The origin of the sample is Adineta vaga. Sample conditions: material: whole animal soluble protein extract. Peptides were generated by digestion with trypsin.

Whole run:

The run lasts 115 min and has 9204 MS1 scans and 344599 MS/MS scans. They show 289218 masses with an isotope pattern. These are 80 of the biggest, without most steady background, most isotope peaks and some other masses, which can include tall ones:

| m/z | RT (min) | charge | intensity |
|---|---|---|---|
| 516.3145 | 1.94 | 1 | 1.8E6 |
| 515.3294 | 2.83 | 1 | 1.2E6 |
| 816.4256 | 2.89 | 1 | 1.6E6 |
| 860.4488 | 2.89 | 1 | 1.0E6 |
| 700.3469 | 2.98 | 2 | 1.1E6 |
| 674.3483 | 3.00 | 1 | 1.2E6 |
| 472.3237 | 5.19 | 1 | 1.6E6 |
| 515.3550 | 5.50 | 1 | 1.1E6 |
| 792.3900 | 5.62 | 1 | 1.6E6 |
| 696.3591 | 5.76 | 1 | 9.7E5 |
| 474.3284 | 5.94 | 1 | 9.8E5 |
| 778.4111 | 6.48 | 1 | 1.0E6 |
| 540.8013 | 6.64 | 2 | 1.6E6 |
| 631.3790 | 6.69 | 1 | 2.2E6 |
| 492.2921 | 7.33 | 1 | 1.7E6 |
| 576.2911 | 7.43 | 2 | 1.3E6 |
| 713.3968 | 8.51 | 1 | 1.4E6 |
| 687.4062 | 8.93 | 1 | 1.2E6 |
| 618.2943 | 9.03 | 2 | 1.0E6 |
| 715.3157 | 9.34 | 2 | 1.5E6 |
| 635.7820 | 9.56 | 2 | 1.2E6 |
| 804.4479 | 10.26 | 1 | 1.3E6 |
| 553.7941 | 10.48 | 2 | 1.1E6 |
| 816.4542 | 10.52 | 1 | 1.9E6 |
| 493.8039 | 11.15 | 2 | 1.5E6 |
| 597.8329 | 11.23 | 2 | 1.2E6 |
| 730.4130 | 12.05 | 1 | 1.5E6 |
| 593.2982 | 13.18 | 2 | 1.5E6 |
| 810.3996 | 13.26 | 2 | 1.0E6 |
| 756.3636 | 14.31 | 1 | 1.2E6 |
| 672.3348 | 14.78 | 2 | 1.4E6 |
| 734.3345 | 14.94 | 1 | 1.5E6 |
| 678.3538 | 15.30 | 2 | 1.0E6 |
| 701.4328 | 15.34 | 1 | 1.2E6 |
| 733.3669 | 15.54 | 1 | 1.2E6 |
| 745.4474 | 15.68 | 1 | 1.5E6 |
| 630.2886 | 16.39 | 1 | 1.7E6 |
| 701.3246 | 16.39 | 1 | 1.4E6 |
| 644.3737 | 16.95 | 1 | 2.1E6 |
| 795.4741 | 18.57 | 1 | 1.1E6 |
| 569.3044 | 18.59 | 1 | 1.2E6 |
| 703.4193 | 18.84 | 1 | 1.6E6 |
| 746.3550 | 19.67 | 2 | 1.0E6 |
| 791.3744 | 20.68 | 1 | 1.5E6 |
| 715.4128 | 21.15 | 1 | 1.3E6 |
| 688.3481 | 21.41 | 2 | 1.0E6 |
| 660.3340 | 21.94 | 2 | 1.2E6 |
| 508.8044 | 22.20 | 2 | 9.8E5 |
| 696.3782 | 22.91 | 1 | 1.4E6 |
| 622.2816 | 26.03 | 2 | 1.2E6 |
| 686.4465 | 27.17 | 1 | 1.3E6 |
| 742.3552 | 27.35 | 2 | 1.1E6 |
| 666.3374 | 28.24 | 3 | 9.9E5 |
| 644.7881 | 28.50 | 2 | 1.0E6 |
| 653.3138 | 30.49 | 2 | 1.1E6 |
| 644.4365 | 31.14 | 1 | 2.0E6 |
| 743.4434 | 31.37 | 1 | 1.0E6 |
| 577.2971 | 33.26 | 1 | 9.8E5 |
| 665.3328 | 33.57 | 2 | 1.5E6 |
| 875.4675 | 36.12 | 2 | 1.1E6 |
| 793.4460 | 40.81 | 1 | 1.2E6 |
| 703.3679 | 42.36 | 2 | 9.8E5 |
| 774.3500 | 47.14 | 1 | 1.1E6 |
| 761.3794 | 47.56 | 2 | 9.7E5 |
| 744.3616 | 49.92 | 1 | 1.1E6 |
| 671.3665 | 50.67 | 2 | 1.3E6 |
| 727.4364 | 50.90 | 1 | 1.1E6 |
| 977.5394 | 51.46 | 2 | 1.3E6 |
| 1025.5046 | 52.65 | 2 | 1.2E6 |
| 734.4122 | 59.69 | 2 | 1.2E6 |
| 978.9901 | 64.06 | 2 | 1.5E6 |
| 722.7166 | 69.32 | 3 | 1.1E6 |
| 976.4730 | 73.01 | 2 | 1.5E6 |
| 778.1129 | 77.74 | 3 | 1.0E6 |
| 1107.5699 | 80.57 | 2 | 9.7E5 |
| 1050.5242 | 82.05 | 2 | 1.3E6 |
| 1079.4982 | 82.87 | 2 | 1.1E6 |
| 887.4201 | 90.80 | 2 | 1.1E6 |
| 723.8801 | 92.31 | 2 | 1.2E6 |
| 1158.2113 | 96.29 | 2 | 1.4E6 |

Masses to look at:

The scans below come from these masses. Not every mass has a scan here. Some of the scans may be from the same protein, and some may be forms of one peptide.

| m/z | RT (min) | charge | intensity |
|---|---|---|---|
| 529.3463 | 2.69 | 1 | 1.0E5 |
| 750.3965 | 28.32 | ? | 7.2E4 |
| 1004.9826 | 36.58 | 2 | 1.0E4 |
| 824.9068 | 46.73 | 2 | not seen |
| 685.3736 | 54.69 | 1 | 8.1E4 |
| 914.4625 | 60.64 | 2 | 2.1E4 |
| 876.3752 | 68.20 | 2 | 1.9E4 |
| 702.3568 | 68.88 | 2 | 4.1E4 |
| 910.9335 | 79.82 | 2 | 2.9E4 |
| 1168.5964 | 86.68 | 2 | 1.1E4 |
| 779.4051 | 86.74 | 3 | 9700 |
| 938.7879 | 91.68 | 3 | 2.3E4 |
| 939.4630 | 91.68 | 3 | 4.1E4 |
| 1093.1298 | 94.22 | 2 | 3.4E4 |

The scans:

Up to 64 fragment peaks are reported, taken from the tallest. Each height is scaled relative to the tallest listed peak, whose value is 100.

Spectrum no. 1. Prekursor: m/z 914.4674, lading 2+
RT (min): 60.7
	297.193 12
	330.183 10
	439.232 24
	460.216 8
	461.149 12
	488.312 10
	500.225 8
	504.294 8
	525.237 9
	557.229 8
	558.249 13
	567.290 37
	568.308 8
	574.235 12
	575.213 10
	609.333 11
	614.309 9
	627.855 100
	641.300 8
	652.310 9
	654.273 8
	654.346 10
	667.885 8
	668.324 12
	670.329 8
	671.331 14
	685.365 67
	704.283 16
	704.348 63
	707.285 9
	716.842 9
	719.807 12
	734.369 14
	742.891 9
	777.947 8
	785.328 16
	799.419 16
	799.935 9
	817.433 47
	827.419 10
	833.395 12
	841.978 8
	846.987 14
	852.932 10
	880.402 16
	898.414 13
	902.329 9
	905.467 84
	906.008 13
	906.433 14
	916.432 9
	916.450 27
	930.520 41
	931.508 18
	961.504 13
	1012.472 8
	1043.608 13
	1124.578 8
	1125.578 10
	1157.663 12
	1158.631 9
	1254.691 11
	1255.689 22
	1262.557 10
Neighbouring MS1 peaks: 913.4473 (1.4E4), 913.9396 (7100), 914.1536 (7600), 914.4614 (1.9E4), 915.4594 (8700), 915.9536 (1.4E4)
Assignment: EALND(me)NNILLHQYTR (possible); alternatively E(me)ALNDNNILLHQYTR (unlikely)
Protein: Aminotransferase class I/classII large domain-containing protein (BJG266_LOCUS41342, A0A816DJR6, Adineta steineri)
Ion assignments (first sequence): y3 439.232; y4 567.290; b6-NH3 654.273; y5 704.348; y6-H2O 799.419; y6 817.433; b14++ 827.419; p-H2O++ 905.467; y7 930.520; y8 1043.608; y9 1157.663

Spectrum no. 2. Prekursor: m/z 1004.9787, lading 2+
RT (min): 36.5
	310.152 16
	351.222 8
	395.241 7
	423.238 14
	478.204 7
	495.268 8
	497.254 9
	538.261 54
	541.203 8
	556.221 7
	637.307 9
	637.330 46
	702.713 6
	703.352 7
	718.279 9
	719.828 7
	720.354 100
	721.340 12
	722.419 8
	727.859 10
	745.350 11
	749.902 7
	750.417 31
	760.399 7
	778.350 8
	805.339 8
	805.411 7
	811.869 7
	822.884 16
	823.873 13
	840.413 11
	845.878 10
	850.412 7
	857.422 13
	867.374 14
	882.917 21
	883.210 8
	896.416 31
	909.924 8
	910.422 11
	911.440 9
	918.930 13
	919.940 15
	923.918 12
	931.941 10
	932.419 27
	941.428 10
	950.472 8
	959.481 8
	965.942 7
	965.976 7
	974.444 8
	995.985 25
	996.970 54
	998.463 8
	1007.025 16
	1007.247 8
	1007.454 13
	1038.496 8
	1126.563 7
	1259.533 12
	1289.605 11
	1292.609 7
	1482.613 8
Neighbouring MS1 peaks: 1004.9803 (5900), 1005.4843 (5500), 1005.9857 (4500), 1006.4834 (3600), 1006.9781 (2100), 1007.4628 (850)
Assignment: ATHIDVLC(cam)QNHPEEFAK (confident)
Protein: Protein kinase domain-containing protein (XAT740_LOCUS45374, A0A815Z408, Adineta ricciae)
Ion assignments: b3 310.152; a4 395.241; b4 423.238; int(NHPE) 478.204; b5 538.261; b6 637.330; y6 720.354; a7 722.419; b7 750.417; b14++ 822.884; y14++ 850.412; y7 857.422; b15++ 896.416; y15-H2O++ 909.924; y15-NH3++ 910.422; y15++ 918.930; b16++ 931.941; p-H2O++ 995.985; b9 1038.496; y10 1259.533; b11 1289.605

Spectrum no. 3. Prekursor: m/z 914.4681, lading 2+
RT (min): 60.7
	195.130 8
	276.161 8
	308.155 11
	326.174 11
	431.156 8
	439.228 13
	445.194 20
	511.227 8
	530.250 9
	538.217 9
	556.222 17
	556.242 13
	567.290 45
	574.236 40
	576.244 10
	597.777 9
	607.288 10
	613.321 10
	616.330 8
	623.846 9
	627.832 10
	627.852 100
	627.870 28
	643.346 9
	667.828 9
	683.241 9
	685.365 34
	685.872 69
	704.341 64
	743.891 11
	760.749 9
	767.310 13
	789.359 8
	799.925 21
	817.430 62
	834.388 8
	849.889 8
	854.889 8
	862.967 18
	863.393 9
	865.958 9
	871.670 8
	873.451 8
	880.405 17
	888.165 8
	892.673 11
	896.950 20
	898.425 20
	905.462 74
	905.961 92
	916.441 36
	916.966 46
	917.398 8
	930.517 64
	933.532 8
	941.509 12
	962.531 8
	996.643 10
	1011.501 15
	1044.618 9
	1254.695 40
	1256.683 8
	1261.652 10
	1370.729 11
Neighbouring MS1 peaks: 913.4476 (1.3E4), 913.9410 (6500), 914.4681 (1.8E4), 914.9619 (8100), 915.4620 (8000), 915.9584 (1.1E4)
Assignment: EALND(me)NNILLHQYTR (unlikely); alternatively E(me)ALNDNNILLHQYTR (unlikely)
Protein: Aminotransferase class I/classII large domain-containing protein (BJG266_LOCUS41342, A0A816DJR6, Adineta steineri), if the peptide is right
Ion assignments (first sequence): y2 276.161; y3 439.228; y4 567.290; y10-NH3++ 627.832; y5 704.341; y6 817.430; b8-H2O 880.405; b8 898.425; p-H2O++ 905.462; p-NH3++ 905.961; y7 930.517; b9 1011.501; b11 1261.652

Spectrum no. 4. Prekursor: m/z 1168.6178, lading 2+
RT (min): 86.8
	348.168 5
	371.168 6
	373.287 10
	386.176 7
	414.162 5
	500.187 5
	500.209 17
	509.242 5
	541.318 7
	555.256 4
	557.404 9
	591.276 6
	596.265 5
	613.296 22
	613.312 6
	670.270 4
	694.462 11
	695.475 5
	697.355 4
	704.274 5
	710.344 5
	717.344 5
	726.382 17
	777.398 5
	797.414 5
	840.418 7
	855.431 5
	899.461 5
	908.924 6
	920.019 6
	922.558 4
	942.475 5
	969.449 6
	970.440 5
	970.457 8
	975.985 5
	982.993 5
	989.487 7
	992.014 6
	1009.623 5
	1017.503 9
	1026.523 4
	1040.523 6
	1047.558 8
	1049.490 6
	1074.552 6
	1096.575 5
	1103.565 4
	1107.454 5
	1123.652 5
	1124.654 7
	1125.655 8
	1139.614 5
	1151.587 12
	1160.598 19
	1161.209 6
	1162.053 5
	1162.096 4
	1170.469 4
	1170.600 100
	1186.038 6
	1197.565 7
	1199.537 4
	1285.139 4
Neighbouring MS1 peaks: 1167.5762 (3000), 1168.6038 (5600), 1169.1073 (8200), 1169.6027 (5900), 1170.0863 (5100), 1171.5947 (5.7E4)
Assignment: NQQELLNEMIDSNIHAILIK (confident)
Protein: Diphthine--ammonia ligase (JYZ213_LOCUS17234, A0A814IJ69, Adineta steineri)
Ion assignments: b3 371.168; y3 373.287; b4 500.209; y5 557.404; b5-NH3 596.265; b5 613.296; y6 694.462; b6 726.382; y14-NH3++ 797.414; b7 840.418; b8 969.449; y18++ 1047.558; y10 1123.652

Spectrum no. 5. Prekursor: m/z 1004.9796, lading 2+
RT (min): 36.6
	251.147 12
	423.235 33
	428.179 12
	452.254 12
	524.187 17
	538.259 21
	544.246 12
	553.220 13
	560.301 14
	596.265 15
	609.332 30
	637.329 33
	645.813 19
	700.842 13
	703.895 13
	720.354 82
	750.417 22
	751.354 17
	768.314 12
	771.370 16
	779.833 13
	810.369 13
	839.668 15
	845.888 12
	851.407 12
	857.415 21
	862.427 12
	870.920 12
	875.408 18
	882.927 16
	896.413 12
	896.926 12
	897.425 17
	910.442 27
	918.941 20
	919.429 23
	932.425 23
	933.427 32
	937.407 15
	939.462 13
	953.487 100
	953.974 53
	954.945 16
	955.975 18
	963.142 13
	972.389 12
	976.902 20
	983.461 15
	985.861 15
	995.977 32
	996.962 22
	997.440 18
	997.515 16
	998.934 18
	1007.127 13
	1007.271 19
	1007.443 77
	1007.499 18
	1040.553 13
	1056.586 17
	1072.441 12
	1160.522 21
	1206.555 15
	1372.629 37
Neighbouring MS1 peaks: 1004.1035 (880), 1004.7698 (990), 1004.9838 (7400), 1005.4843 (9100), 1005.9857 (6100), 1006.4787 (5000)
The same precursor as scan 2 and at about the same time. Shared peaks include that scan's b4, b5, b6, b7, b15++, y6, y7 and y15++.
Assignment: ATHIDVLC(cam)QNHPEEFAK (confident)
Protein: Protein kinase domain-containing protein (XAT740_LOCUS45374, A0A815Z408, Adineta ricciae)
Ion assignments: b4 423.235; b5 538.259; a6 609.332; b6 637.329; y6 720.354; b7 750.417; y7 857.415; b15++ 896.413; b8 910.442; y15++ 918.941; p-H2O++ 995.977; y11 1372.629

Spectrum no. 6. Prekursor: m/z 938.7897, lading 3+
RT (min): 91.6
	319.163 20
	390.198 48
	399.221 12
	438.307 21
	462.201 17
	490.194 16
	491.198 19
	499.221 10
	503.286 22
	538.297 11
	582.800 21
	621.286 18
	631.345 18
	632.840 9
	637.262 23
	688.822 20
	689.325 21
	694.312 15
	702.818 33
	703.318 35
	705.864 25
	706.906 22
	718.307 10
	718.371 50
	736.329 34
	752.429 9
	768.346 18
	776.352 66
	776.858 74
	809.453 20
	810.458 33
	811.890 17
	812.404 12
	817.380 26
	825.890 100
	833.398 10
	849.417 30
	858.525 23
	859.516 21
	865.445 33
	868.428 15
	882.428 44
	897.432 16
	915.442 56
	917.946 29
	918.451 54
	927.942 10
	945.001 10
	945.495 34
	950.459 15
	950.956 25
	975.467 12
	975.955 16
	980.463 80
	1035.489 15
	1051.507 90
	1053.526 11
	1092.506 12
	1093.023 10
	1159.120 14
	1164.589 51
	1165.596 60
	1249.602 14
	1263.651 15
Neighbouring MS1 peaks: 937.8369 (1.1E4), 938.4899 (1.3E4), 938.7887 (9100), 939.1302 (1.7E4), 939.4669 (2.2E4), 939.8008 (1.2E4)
Assignment: EC(cam)GMKPVVPDGGYFILADFSQIAGDK (probable)
Protein: Aminotransferase class I/classII large domain-containing protein (BJG266_LOCUS41342, A0A816DJR6, Adineta steineri)
Ion assignments: y3 319.163; y4 390.198; int(PDGGY) 490.194; y5 503.286; y11++ 582.800; y6 631.345; int(PDGGYF) 637.262; y7 718.371; b15-NH3++ 817.380; b15++ 825.890; y8 865.445; b16++ 882.428; b17++ 917.946; b17++ isotope 918.451; b18++ 975.467; y9 980.463; y10 1051.507; b20++ 1092.506; y11 1164.589; y11 isotope 1165.596

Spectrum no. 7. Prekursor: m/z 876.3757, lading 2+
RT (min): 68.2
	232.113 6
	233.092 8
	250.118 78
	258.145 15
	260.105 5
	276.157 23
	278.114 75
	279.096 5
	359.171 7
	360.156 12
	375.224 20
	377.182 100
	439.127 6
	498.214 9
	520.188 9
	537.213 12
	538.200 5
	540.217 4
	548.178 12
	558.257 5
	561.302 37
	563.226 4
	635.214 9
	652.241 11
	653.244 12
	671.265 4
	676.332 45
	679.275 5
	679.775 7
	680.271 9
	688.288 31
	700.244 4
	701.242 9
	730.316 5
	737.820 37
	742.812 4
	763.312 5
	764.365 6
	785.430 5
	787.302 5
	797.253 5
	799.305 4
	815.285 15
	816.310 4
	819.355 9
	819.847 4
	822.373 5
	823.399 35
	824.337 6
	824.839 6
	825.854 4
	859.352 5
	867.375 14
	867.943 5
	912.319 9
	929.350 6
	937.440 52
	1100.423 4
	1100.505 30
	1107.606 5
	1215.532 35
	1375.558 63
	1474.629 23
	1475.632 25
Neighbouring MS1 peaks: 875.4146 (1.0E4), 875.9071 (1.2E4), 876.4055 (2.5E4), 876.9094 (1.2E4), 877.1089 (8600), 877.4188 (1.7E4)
Assignment: NYVC(cam)DYNFDWVEK (confident)
Protein: Protein kinase domain-containing protein (XAT740_LOCUS45374, A0A815Z408, Adineta ricciae)
Ion assignments: a2 250.118; y2-H2O 258.145; b2-H2O 260.105; y2 276.157; b2 278.114; int(DY) 279.096; b3-H2O 359.171; b3-NH3 360.156; y3 375.224; b3 377.182; int(C(cam)DY) 439.127; b4-NH3 520.188; b4 537.213; int(YVC(cam)D) 538.200; y4 561.302; int(NFDW) 563.226; b5-NH3 635.214; b5 652.241; y5 676.332; y10-H2O++ 679.275; y10-NH3++ 679.775; y10-NH3++ isotope 680.271; y10++ 688.288; y11++ 737.820; y12++ 819.355; y6 823.399; p-H2O++ 867.375; b7-NH3 912.319; b7 929.350; y7 937.440; y8 1100.505; y9 1215.532; y10 1375.558; y11 1474.629; y11 isotope 1475.632

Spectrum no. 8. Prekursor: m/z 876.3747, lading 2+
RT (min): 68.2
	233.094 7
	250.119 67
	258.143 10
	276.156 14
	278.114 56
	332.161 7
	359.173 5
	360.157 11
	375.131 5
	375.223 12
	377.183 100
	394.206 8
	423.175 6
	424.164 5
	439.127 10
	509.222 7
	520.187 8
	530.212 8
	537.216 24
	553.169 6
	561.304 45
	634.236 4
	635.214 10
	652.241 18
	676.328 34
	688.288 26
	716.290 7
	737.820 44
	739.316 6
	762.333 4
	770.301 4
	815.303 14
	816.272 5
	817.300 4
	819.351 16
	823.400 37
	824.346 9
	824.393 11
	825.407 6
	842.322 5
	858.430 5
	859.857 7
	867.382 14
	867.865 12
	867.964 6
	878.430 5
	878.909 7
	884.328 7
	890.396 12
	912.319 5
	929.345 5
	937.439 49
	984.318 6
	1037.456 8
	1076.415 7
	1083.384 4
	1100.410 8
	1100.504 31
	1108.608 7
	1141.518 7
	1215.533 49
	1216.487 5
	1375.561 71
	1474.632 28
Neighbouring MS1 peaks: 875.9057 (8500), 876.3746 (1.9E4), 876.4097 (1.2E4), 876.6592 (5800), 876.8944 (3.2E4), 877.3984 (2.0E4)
Same precursor as scan 7 and at about the same time. Shared peaks include that scan's y7, y8, y9, y10, y10++, y11, y11++ and y12++.
Assignment: NYVC(cam)DYNFDWVEK (confident)
Protein: Protein kinase domain-containing protein (XAT740_LOCUS45374, A0A815Z408, Adineta ricciae)
Ion assignments: a2 250.119; y2-H2O 258.143; y2 276.156; b2 278.114; b3-H2O 359.173; b3-NH3 360.157; int(VC(cam)D) 375.131; y3 375.223; b3 377.183; int(C(cam)DY) 439.127; a4 509.222; b4-NH3 520.187; b4 537.216; int(C(cam)DYN) 553.169; y4 561.304; b5-H2O 634.236; b5-NH3 635.214; b5 652.241; y5 676.328; y10++ 688.288; y11++ 737.820; b6 815.303; y12++ 819.351; y6 823.400; p-NH3++ 867.865; b7-NH3 912.319; b7 929.345; y7 937.439; b8 1076.415; y8 1100.504; y9 1215.533; y10 1375.561; y11 1474.632

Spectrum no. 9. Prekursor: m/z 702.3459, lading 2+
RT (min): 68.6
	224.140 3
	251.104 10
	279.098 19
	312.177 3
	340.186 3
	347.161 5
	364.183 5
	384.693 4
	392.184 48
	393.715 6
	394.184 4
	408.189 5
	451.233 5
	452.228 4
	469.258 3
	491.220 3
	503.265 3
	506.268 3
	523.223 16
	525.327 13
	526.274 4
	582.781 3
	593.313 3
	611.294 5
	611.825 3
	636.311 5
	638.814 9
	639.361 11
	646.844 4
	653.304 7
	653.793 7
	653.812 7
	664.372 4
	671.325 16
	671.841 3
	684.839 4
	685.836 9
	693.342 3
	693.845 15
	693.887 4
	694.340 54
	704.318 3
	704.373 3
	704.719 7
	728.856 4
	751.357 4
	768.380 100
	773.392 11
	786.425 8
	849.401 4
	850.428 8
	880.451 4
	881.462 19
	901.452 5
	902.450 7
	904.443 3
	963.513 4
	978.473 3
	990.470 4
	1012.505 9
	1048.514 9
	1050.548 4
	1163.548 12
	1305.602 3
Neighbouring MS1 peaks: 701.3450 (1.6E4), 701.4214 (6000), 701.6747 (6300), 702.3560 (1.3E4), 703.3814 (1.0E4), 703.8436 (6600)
Assignment: DYLMIPPFDHR (confident)
Protein: Protein kinase domain-containing protein (XAT740_LOCUS45374, A0A815Z408, Adineta ricciae)
Ion assignments: a2 251.104; b2 279.098; y2 312.177; a3 364.183; y6++ 384.693; b3 392.184; b4 523.223; b5 636.311; y5 671.325; p-H2O++ 693.342; y6-NH3 751.357; y6 768.380; y7 881.462; y8 1012.505

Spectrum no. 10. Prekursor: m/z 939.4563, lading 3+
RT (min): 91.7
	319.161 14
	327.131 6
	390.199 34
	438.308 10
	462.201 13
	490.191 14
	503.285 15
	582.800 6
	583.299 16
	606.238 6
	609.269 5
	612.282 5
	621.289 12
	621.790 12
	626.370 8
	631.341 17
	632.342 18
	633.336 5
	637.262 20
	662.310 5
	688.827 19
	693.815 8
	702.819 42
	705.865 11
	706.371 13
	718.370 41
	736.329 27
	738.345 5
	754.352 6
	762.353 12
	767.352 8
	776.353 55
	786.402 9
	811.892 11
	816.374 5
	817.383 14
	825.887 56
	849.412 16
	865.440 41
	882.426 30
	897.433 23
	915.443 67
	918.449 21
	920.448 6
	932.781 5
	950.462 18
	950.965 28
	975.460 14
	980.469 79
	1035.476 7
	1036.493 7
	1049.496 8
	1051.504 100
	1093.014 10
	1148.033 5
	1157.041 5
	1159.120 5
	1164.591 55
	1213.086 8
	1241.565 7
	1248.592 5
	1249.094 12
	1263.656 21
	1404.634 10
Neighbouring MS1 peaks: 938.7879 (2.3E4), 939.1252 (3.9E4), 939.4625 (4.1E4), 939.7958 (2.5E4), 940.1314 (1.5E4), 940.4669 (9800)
Assignment: EC(cam)GM(ox)KPVVPDGGYFVLADFSQIAGDK (probable)
Protein: a variant or close relative of Aminotransferase class I/classII large domain-containing protein (BJG266_LOCUS41342, A0A816DJR6, Adineta steineri)
Ion assignments: y3 319.161; int(PDGG) 327.131; y4 390.199; int(PDGGY) 490.191; y5 503.285; y11++ 582.800; y6 631.341; int(PDGGYF) 637.262; y13++ 705.865; y13++ isotope 706.371; y7 718.370; b7-CH4SO 754.352; y8 865.440; y18++ 950.462; y18++ isotope 950.965; y9 980.469; y10 1051.504; y11 1164.591; y12 1263.656

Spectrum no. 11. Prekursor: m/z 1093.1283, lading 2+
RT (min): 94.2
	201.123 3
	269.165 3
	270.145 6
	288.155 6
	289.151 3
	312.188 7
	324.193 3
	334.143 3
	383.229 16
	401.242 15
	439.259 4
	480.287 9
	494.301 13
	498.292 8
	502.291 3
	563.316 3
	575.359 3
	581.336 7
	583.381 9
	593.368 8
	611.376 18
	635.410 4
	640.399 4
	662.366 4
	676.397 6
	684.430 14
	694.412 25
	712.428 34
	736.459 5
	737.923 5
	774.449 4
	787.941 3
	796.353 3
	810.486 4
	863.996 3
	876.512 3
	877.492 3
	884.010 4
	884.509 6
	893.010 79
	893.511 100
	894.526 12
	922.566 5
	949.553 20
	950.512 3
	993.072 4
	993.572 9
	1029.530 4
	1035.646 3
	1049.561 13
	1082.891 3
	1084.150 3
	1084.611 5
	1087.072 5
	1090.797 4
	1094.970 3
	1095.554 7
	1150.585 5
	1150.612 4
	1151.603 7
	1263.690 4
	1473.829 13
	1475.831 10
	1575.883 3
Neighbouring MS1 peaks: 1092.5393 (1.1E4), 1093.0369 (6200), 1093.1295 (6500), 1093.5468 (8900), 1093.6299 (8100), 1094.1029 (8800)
Assignment: SLSLPITPILTSSTLNTLTGR (confident)
Protein: Protein kinase domain-containing protein (XAT740_LOCUS45374, A0A815Z408, Adineta ricciae)
Ion assignments: b2 201.123; b3-H2O 270.145; b3 288.155; b4-H2O 383.229; b4 401.242; b5-H2O 480.287; b5 498.292; a6 583.381; b6-H2O 593.368; b6 611.376; int(PITPIL) 635.410; a7 684.430; b7-H2O 694.412; b7 712.428; y7 774.449; y15++ 787.941; y17-H2O++ 884.010; y17-H2O++ isotope 884.509; y17++ 893.010; y17++ isotope 893.511; b9 922.566; y18++ 949.553; y19++ 993.072; y19++ isotope 993.572; b10 1035.646; y10 1049.561; p-NH3++ 1084.611; y11 1150.612; y12 1263.690; y14 1473.829

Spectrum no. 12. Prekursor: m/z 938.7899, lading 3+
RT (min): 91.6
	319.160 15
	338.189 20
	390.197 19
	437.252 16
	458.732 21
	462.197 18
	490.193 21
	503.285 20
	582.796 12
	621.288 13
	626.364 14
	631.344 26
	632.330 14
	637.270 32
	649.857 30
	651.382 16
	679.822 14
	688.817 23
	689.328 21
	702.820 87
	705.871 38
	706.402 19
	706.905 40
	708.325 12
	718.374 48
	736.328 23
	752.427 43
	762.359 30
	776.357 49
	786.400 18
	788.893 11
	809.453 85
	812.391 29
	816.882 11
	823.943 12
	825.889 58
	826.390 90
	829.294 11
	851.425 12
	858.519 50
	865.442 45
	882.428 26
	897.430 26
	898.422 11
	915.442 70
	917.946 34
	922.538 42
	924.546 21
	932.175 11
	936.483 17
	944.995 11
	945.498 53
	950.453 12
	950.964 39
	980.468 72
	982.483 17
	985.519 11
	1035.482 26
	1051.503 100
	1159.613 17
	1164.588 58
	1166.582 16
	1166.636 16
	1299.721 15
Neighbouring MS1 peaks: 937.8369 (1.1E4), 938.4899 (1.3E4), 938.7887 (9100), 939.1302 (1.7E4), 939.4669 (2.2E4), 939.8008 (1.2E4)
The same precursor as scan 6 and at about the same time. Shared peaks include that scan's y5, y6, y7, y8, y9, y10, y11 and y11++.
Assignment: EC(cam)GMKPVVPDGGYFILADFSQIAGDK (probable)
Protein: Aminotransferase class I/classII large domain-containing protein (BJG266_LOCUS41342, A0A816DJR6, Adineta steineri)
Ion assignments: y3 319.160; y4 390.197; int(PDGGY) 490.193; y5 503.285; y11++ 582.796; y6 631.344; y7 718.374; b15-H2O++ 816.882; b15++ 825.889; b15++ isotope 826.390; y16++ 851.425; y8 865.442; b16++ 882.428; b17++ 917.946; y9 980.468; y10 1051.503; y11 1164.588

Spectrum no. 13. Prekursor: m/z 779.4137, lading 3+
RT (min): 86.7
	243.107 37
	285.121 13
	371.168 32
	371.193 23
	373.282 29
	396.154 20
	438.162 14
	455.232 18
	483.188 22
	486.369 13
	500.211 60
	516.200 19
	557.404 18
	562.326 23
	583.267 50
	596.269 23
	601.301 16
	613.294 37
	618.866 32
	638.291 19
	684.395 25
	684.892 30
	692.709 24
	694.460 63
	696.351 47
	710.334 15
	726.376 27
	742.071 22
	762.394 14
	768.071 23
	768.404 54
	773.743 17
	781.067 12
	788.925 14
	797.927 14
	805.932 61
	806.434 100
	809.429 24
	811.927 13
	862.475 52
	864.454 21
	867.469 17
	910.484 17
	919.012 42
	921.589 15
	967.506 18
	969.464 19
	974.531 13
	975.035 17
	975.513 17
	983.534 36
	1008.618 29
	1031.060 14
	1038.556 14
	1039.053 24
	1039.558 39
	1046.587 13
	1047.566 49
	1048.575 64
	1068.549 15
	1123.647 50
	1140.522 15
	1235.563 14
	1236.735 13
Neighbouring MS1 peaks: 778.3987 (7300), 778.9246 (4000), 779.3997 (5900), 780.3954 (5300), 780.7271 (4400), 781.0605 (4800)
Same neutral mass as scan 4, at another charge and at about the same time. Recurring here: that scan's b5, b6, b8, y3, y5, y6, y10 and y18++.
Assignment: NQQELLNEMIDSNIHAILIK (confident)
Protein: Diphthine--ammonia ligase (JYZ213_LOCUS17234, A0A814IJ69, Adineta steineri)
Ion assignments: b2 243.107; b3 371.168; int(QEL) 371.193; y3 373.282; b4-NH3 483.188; y4 486.369; b4 500.211; y5 557.404; y10++ 562.326; b5-NH3 596.269; b5 613.294; y11++ 618.866; y12++ 684.395; y12++ isotope 684.892; y6 694.460; b6 726.376; p-NH3+++ 773.743; y14++ 805.932; y14++ isotope 806.434; y15++ 862.475; y16++ 919.012; y8 921.589; b8 969.464; y17-H2O++ 974.531; y17-NH3++ 975.035; y17++ 983.534; y9 1008.618; y18-H2O++ 1038.556; y18-NH3++ 1039.053; y18-NH3++ isotope 1039.558; y18++ 1047.566; y10 1123.647; y11 1236.735

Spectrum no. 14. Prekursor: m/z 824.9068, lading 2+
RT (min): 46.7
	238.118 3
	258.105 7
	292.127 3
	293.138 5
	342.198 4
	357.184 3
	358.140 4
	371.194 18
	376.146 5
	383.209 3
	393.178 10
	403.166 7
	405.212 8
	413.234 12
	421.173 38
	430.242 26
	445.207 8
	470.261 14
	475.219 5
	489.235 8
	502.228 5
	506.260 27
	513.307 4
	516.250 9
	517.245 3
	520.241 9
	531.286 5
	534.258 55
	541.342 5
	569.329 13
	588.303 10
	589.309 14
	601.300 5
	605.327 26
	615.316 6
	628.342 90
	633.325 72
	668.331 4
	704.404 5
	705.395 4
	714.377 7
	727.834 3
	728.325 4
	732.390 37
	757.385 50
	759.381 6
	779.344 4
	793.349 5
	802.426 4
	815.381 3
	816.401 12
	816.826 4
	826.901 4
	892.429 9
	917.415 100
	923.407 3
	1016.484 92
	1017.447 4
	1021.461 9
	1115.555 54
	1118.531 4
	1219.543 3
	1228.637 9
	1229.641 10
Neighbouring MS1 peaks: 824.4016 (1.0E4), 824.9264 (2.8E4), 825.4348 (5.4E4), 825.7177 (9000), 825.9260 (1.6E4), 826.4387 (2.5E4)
Assignment: YGAELVVC(cam)EPTPASR (confident)
Protein: Protein kinase domain-containing protein (XAT740_LOCUS45374, A0A815Z408, Adineta ricciae)
Ion assignments: b3 292.127; int(GAEL) 371.194; a4 393.178; b4-H2O 403.166; b4 421.173; y4 430.242; a5 506.260; b5-H2O 516.250; y5 531.286; b5 534.258; a6 605.327; b6-H2O 615.316; y6 628.342; b6 633.325; a7 704.404; b7-H2O 714.377; b7 732.390; y7 757.385; b8 892.429; y8 917.415; y9 1016.484; b9 1021.461; y10 1115.555; b10 1118.531; y11 1228.637; y11 isotope 1229.641

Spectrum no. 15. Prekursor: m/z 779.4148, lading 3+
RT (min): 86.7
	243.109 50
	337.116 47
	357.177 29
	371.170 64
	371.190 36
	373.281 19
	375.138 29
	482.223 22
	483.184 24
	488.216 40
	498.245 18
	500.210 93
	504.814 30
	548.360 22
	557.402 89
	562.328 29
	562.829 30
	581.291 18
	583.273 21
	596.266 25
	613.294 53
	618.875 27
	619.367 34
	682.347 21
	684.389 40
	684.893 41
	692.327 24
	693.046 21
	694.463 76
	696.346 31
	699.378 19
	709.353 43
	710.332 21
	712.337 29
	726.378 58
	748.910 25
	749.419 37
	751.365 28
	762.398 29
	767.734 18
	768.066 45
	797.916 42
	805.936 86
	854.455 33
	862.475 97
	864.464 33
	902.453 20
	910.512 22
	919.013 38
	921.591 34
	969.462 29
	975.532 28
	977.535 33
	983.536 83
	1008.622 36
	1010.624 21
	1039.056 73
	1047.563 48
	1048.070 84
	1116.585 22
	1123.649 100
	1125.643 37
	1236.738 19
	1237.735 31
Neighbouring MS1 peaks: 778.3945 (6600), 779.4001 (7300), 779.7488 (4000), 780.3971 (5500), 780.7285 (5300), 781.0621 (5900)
The same neutral mass as scan 4, in a different charge state and at about the same time. Recurring here: scan 4's b5, b6, b8, y3, y5, y6, y10 and y18++.
Assignment: NQQELLNEMIDSNIHAILIK (confident)
Protein: Diphthine--ammonia ligase (JYZ213_LOCUS17234, A0A814IJ69, Adineta steineri)
Ion assignments: b2 243.109; int(LNE) 357.177; b3 371.170; int(QEL) 371.190; y3 373.281; b4-NH3 483.184; int(LNEM) 488.216; b4 500.210; y9++ 504.814; y5 557.402; y10++ 562.328; y10++ isotope 562.829; b5-NH3 596.266; b5 613.294; y11++ 618.875; y12++ 684.389; y12++ isotope 684.893; y6 694.463; b6-NH3 709.353; b6 726.378; y13++ 748.910; y14++ 805.936; y15++ 862.475; y16-NH3++ 910.512; y16++ 919.013; y8 921.591; b8 969.462; y17++ 983.536; y9 1008.622; y18-NH3++ 1039.056; y18++ 1047.563; y18++ isotope 1048.070; y10 1123.649; y11 1236.738

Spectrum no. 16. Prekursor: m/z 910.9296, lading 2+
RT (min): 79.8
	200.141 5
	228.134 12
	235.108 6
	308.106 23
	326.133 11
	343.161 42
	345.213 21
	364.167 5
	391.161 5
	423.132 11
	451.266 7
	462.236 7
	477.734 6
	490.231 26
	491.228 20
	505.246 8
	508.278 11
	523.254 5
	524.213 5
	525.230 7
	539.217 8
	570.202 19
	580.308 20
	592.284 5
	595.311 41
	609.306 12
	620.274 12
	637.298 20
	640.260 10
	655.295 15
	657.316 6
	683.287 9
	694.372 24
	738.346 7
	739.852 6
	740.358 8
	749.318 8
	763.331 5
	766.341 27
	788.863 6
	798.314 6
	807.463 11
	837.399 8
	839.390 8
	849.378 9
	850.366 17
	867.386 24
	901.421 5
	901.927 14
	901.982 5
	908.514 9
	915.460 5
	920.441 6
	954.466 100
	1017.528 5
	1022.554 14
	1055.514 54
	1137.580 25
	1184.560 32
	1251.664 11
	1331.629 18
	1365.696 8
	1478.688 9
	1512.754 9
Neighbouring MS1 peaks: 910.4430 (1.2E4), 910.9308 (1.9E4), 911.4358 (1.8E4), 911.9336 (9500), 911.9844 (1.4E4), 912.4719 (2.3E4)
Assignment: NLDFFETPNYEYLR (confident)
Protein: Protein kinase domain-containing protein (XAT740_LOCUS45374, A0A815Z408, Adineta ricciae)
Ion assignments: a2 200.141; b2 228.134; b3-NH3 326.133; b3 343.161; y3 451.266; a4 462.236; y7++ 477.734; b4 490.231; int(LDFF) 523.254; int(DFFE) 539.217; y4 580.308; a5 609.306; b5-NH3 620.274; b5 637.298; y10-H2O++ 657.316; a6 738.346; y11++ 739.852; y11++ isotope 740.358; b6-NH3 749.318; b6 766.341; a7 839.390; b7-H2O 849.378; b7-NH3 850.366; b7 867.386; p-H2O++ 901.927; y7 954.466; y8 1055.514; y9 1184.560; y10 1331.629; y11 1478.688
Apparently also in the isolation window: FC(cam)FDLDNTLVSYPTK [z=2] - b2 308.106; y3 345.213; y4 508.278; b4 570.202; y5 595.311; b5 683.287; y6 694.372; b6 798.314; y7 807.463; y8 908.514; y9 1022.554; y10 1137.580; y12 1365.696; y13 1512.754

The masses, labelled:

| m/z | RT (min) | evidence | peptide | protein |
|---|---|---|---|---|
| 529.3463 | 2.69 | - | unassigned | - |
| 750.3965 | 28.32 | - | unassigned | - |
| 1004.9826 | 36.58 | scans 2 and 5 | ATHIDVLC(cam)QNHPEEFAK | Protein kinase domain-containing protein (A0A815Z408) |
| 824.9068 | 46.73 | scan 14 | YGAELVVC(cam)EPTPASR | Protein kinase domain-containing protein (A0A815Z408) |
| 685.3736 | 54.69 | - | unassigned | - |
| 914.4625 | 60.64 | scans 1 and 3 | EALND(me)NNILLHQYTR (site uncertain) | Aminotransferase class I/classII large domain-containing protein (A0A816DJR6) |
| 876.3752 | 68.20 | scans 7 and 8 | NYVC(cam)DYNFDWVEK | Protein kinase domain-containing protein (A0A815Z408) |
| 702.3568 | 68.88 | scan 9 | DYLMIPPFDHR | Protein kinase domain-containing protein (A0A815Z408) |
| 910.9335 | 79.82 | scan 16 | NLDFFETPNYEYLR | Protein kinase domain-containing protein (A0A815Z408) |
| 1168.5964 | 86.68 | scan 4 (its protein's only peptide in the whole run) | NQQELLNEMIDSNIHAILIK | Diphthine--ammonia ligase (A0A814IJ69) (rests on one peptide) |
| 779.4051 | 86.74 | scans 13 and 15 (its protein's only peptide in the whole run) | NQQELLNEMIDSNIHAILIK | Diphthine--ammonia ligase (A0A814IJ69) (rests on one peptide) |
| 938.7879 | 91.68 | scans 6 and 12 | EC(cam)GMKPVVPDGGYFILADFSQIAGDK | Aminotransferase class I/classII large domain-containing protein (A0A816DJR6) |
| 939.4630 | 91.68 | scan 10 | EC(cam)GM(ox)KPVVPDGGYFVLADFSQIAGDK | a variant or close relative of Aminotransferase class I/classII large domain-containing protein (A0A816DJR6) |
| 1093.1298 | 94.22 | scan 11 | SLSLPITPILTSSTLNTLTGR | Protein kinase domain-containing protein (A0A815Z408) |

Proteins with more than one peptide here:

- Scans 1, 6, 10 and 12: 3 peptides of Aminotransferase class I/classII large domain-containing protein (BJG266_LOCUS41342, A0A816DJR6, Adineta steineri) or of its close relatives. Scan 3 may belong here too.
- Scans 2, 5, 7, 8, 9, 11, 14 and 16: 6 peptides of Protein kinase domain-containing protein (XAT740_LOCUS45374, A0A815Z408, Adineta ricciae). These scans cover residues 315-331, 338-351, 362-374, 508-528, 607-621 and 633-643 of its 815 residues.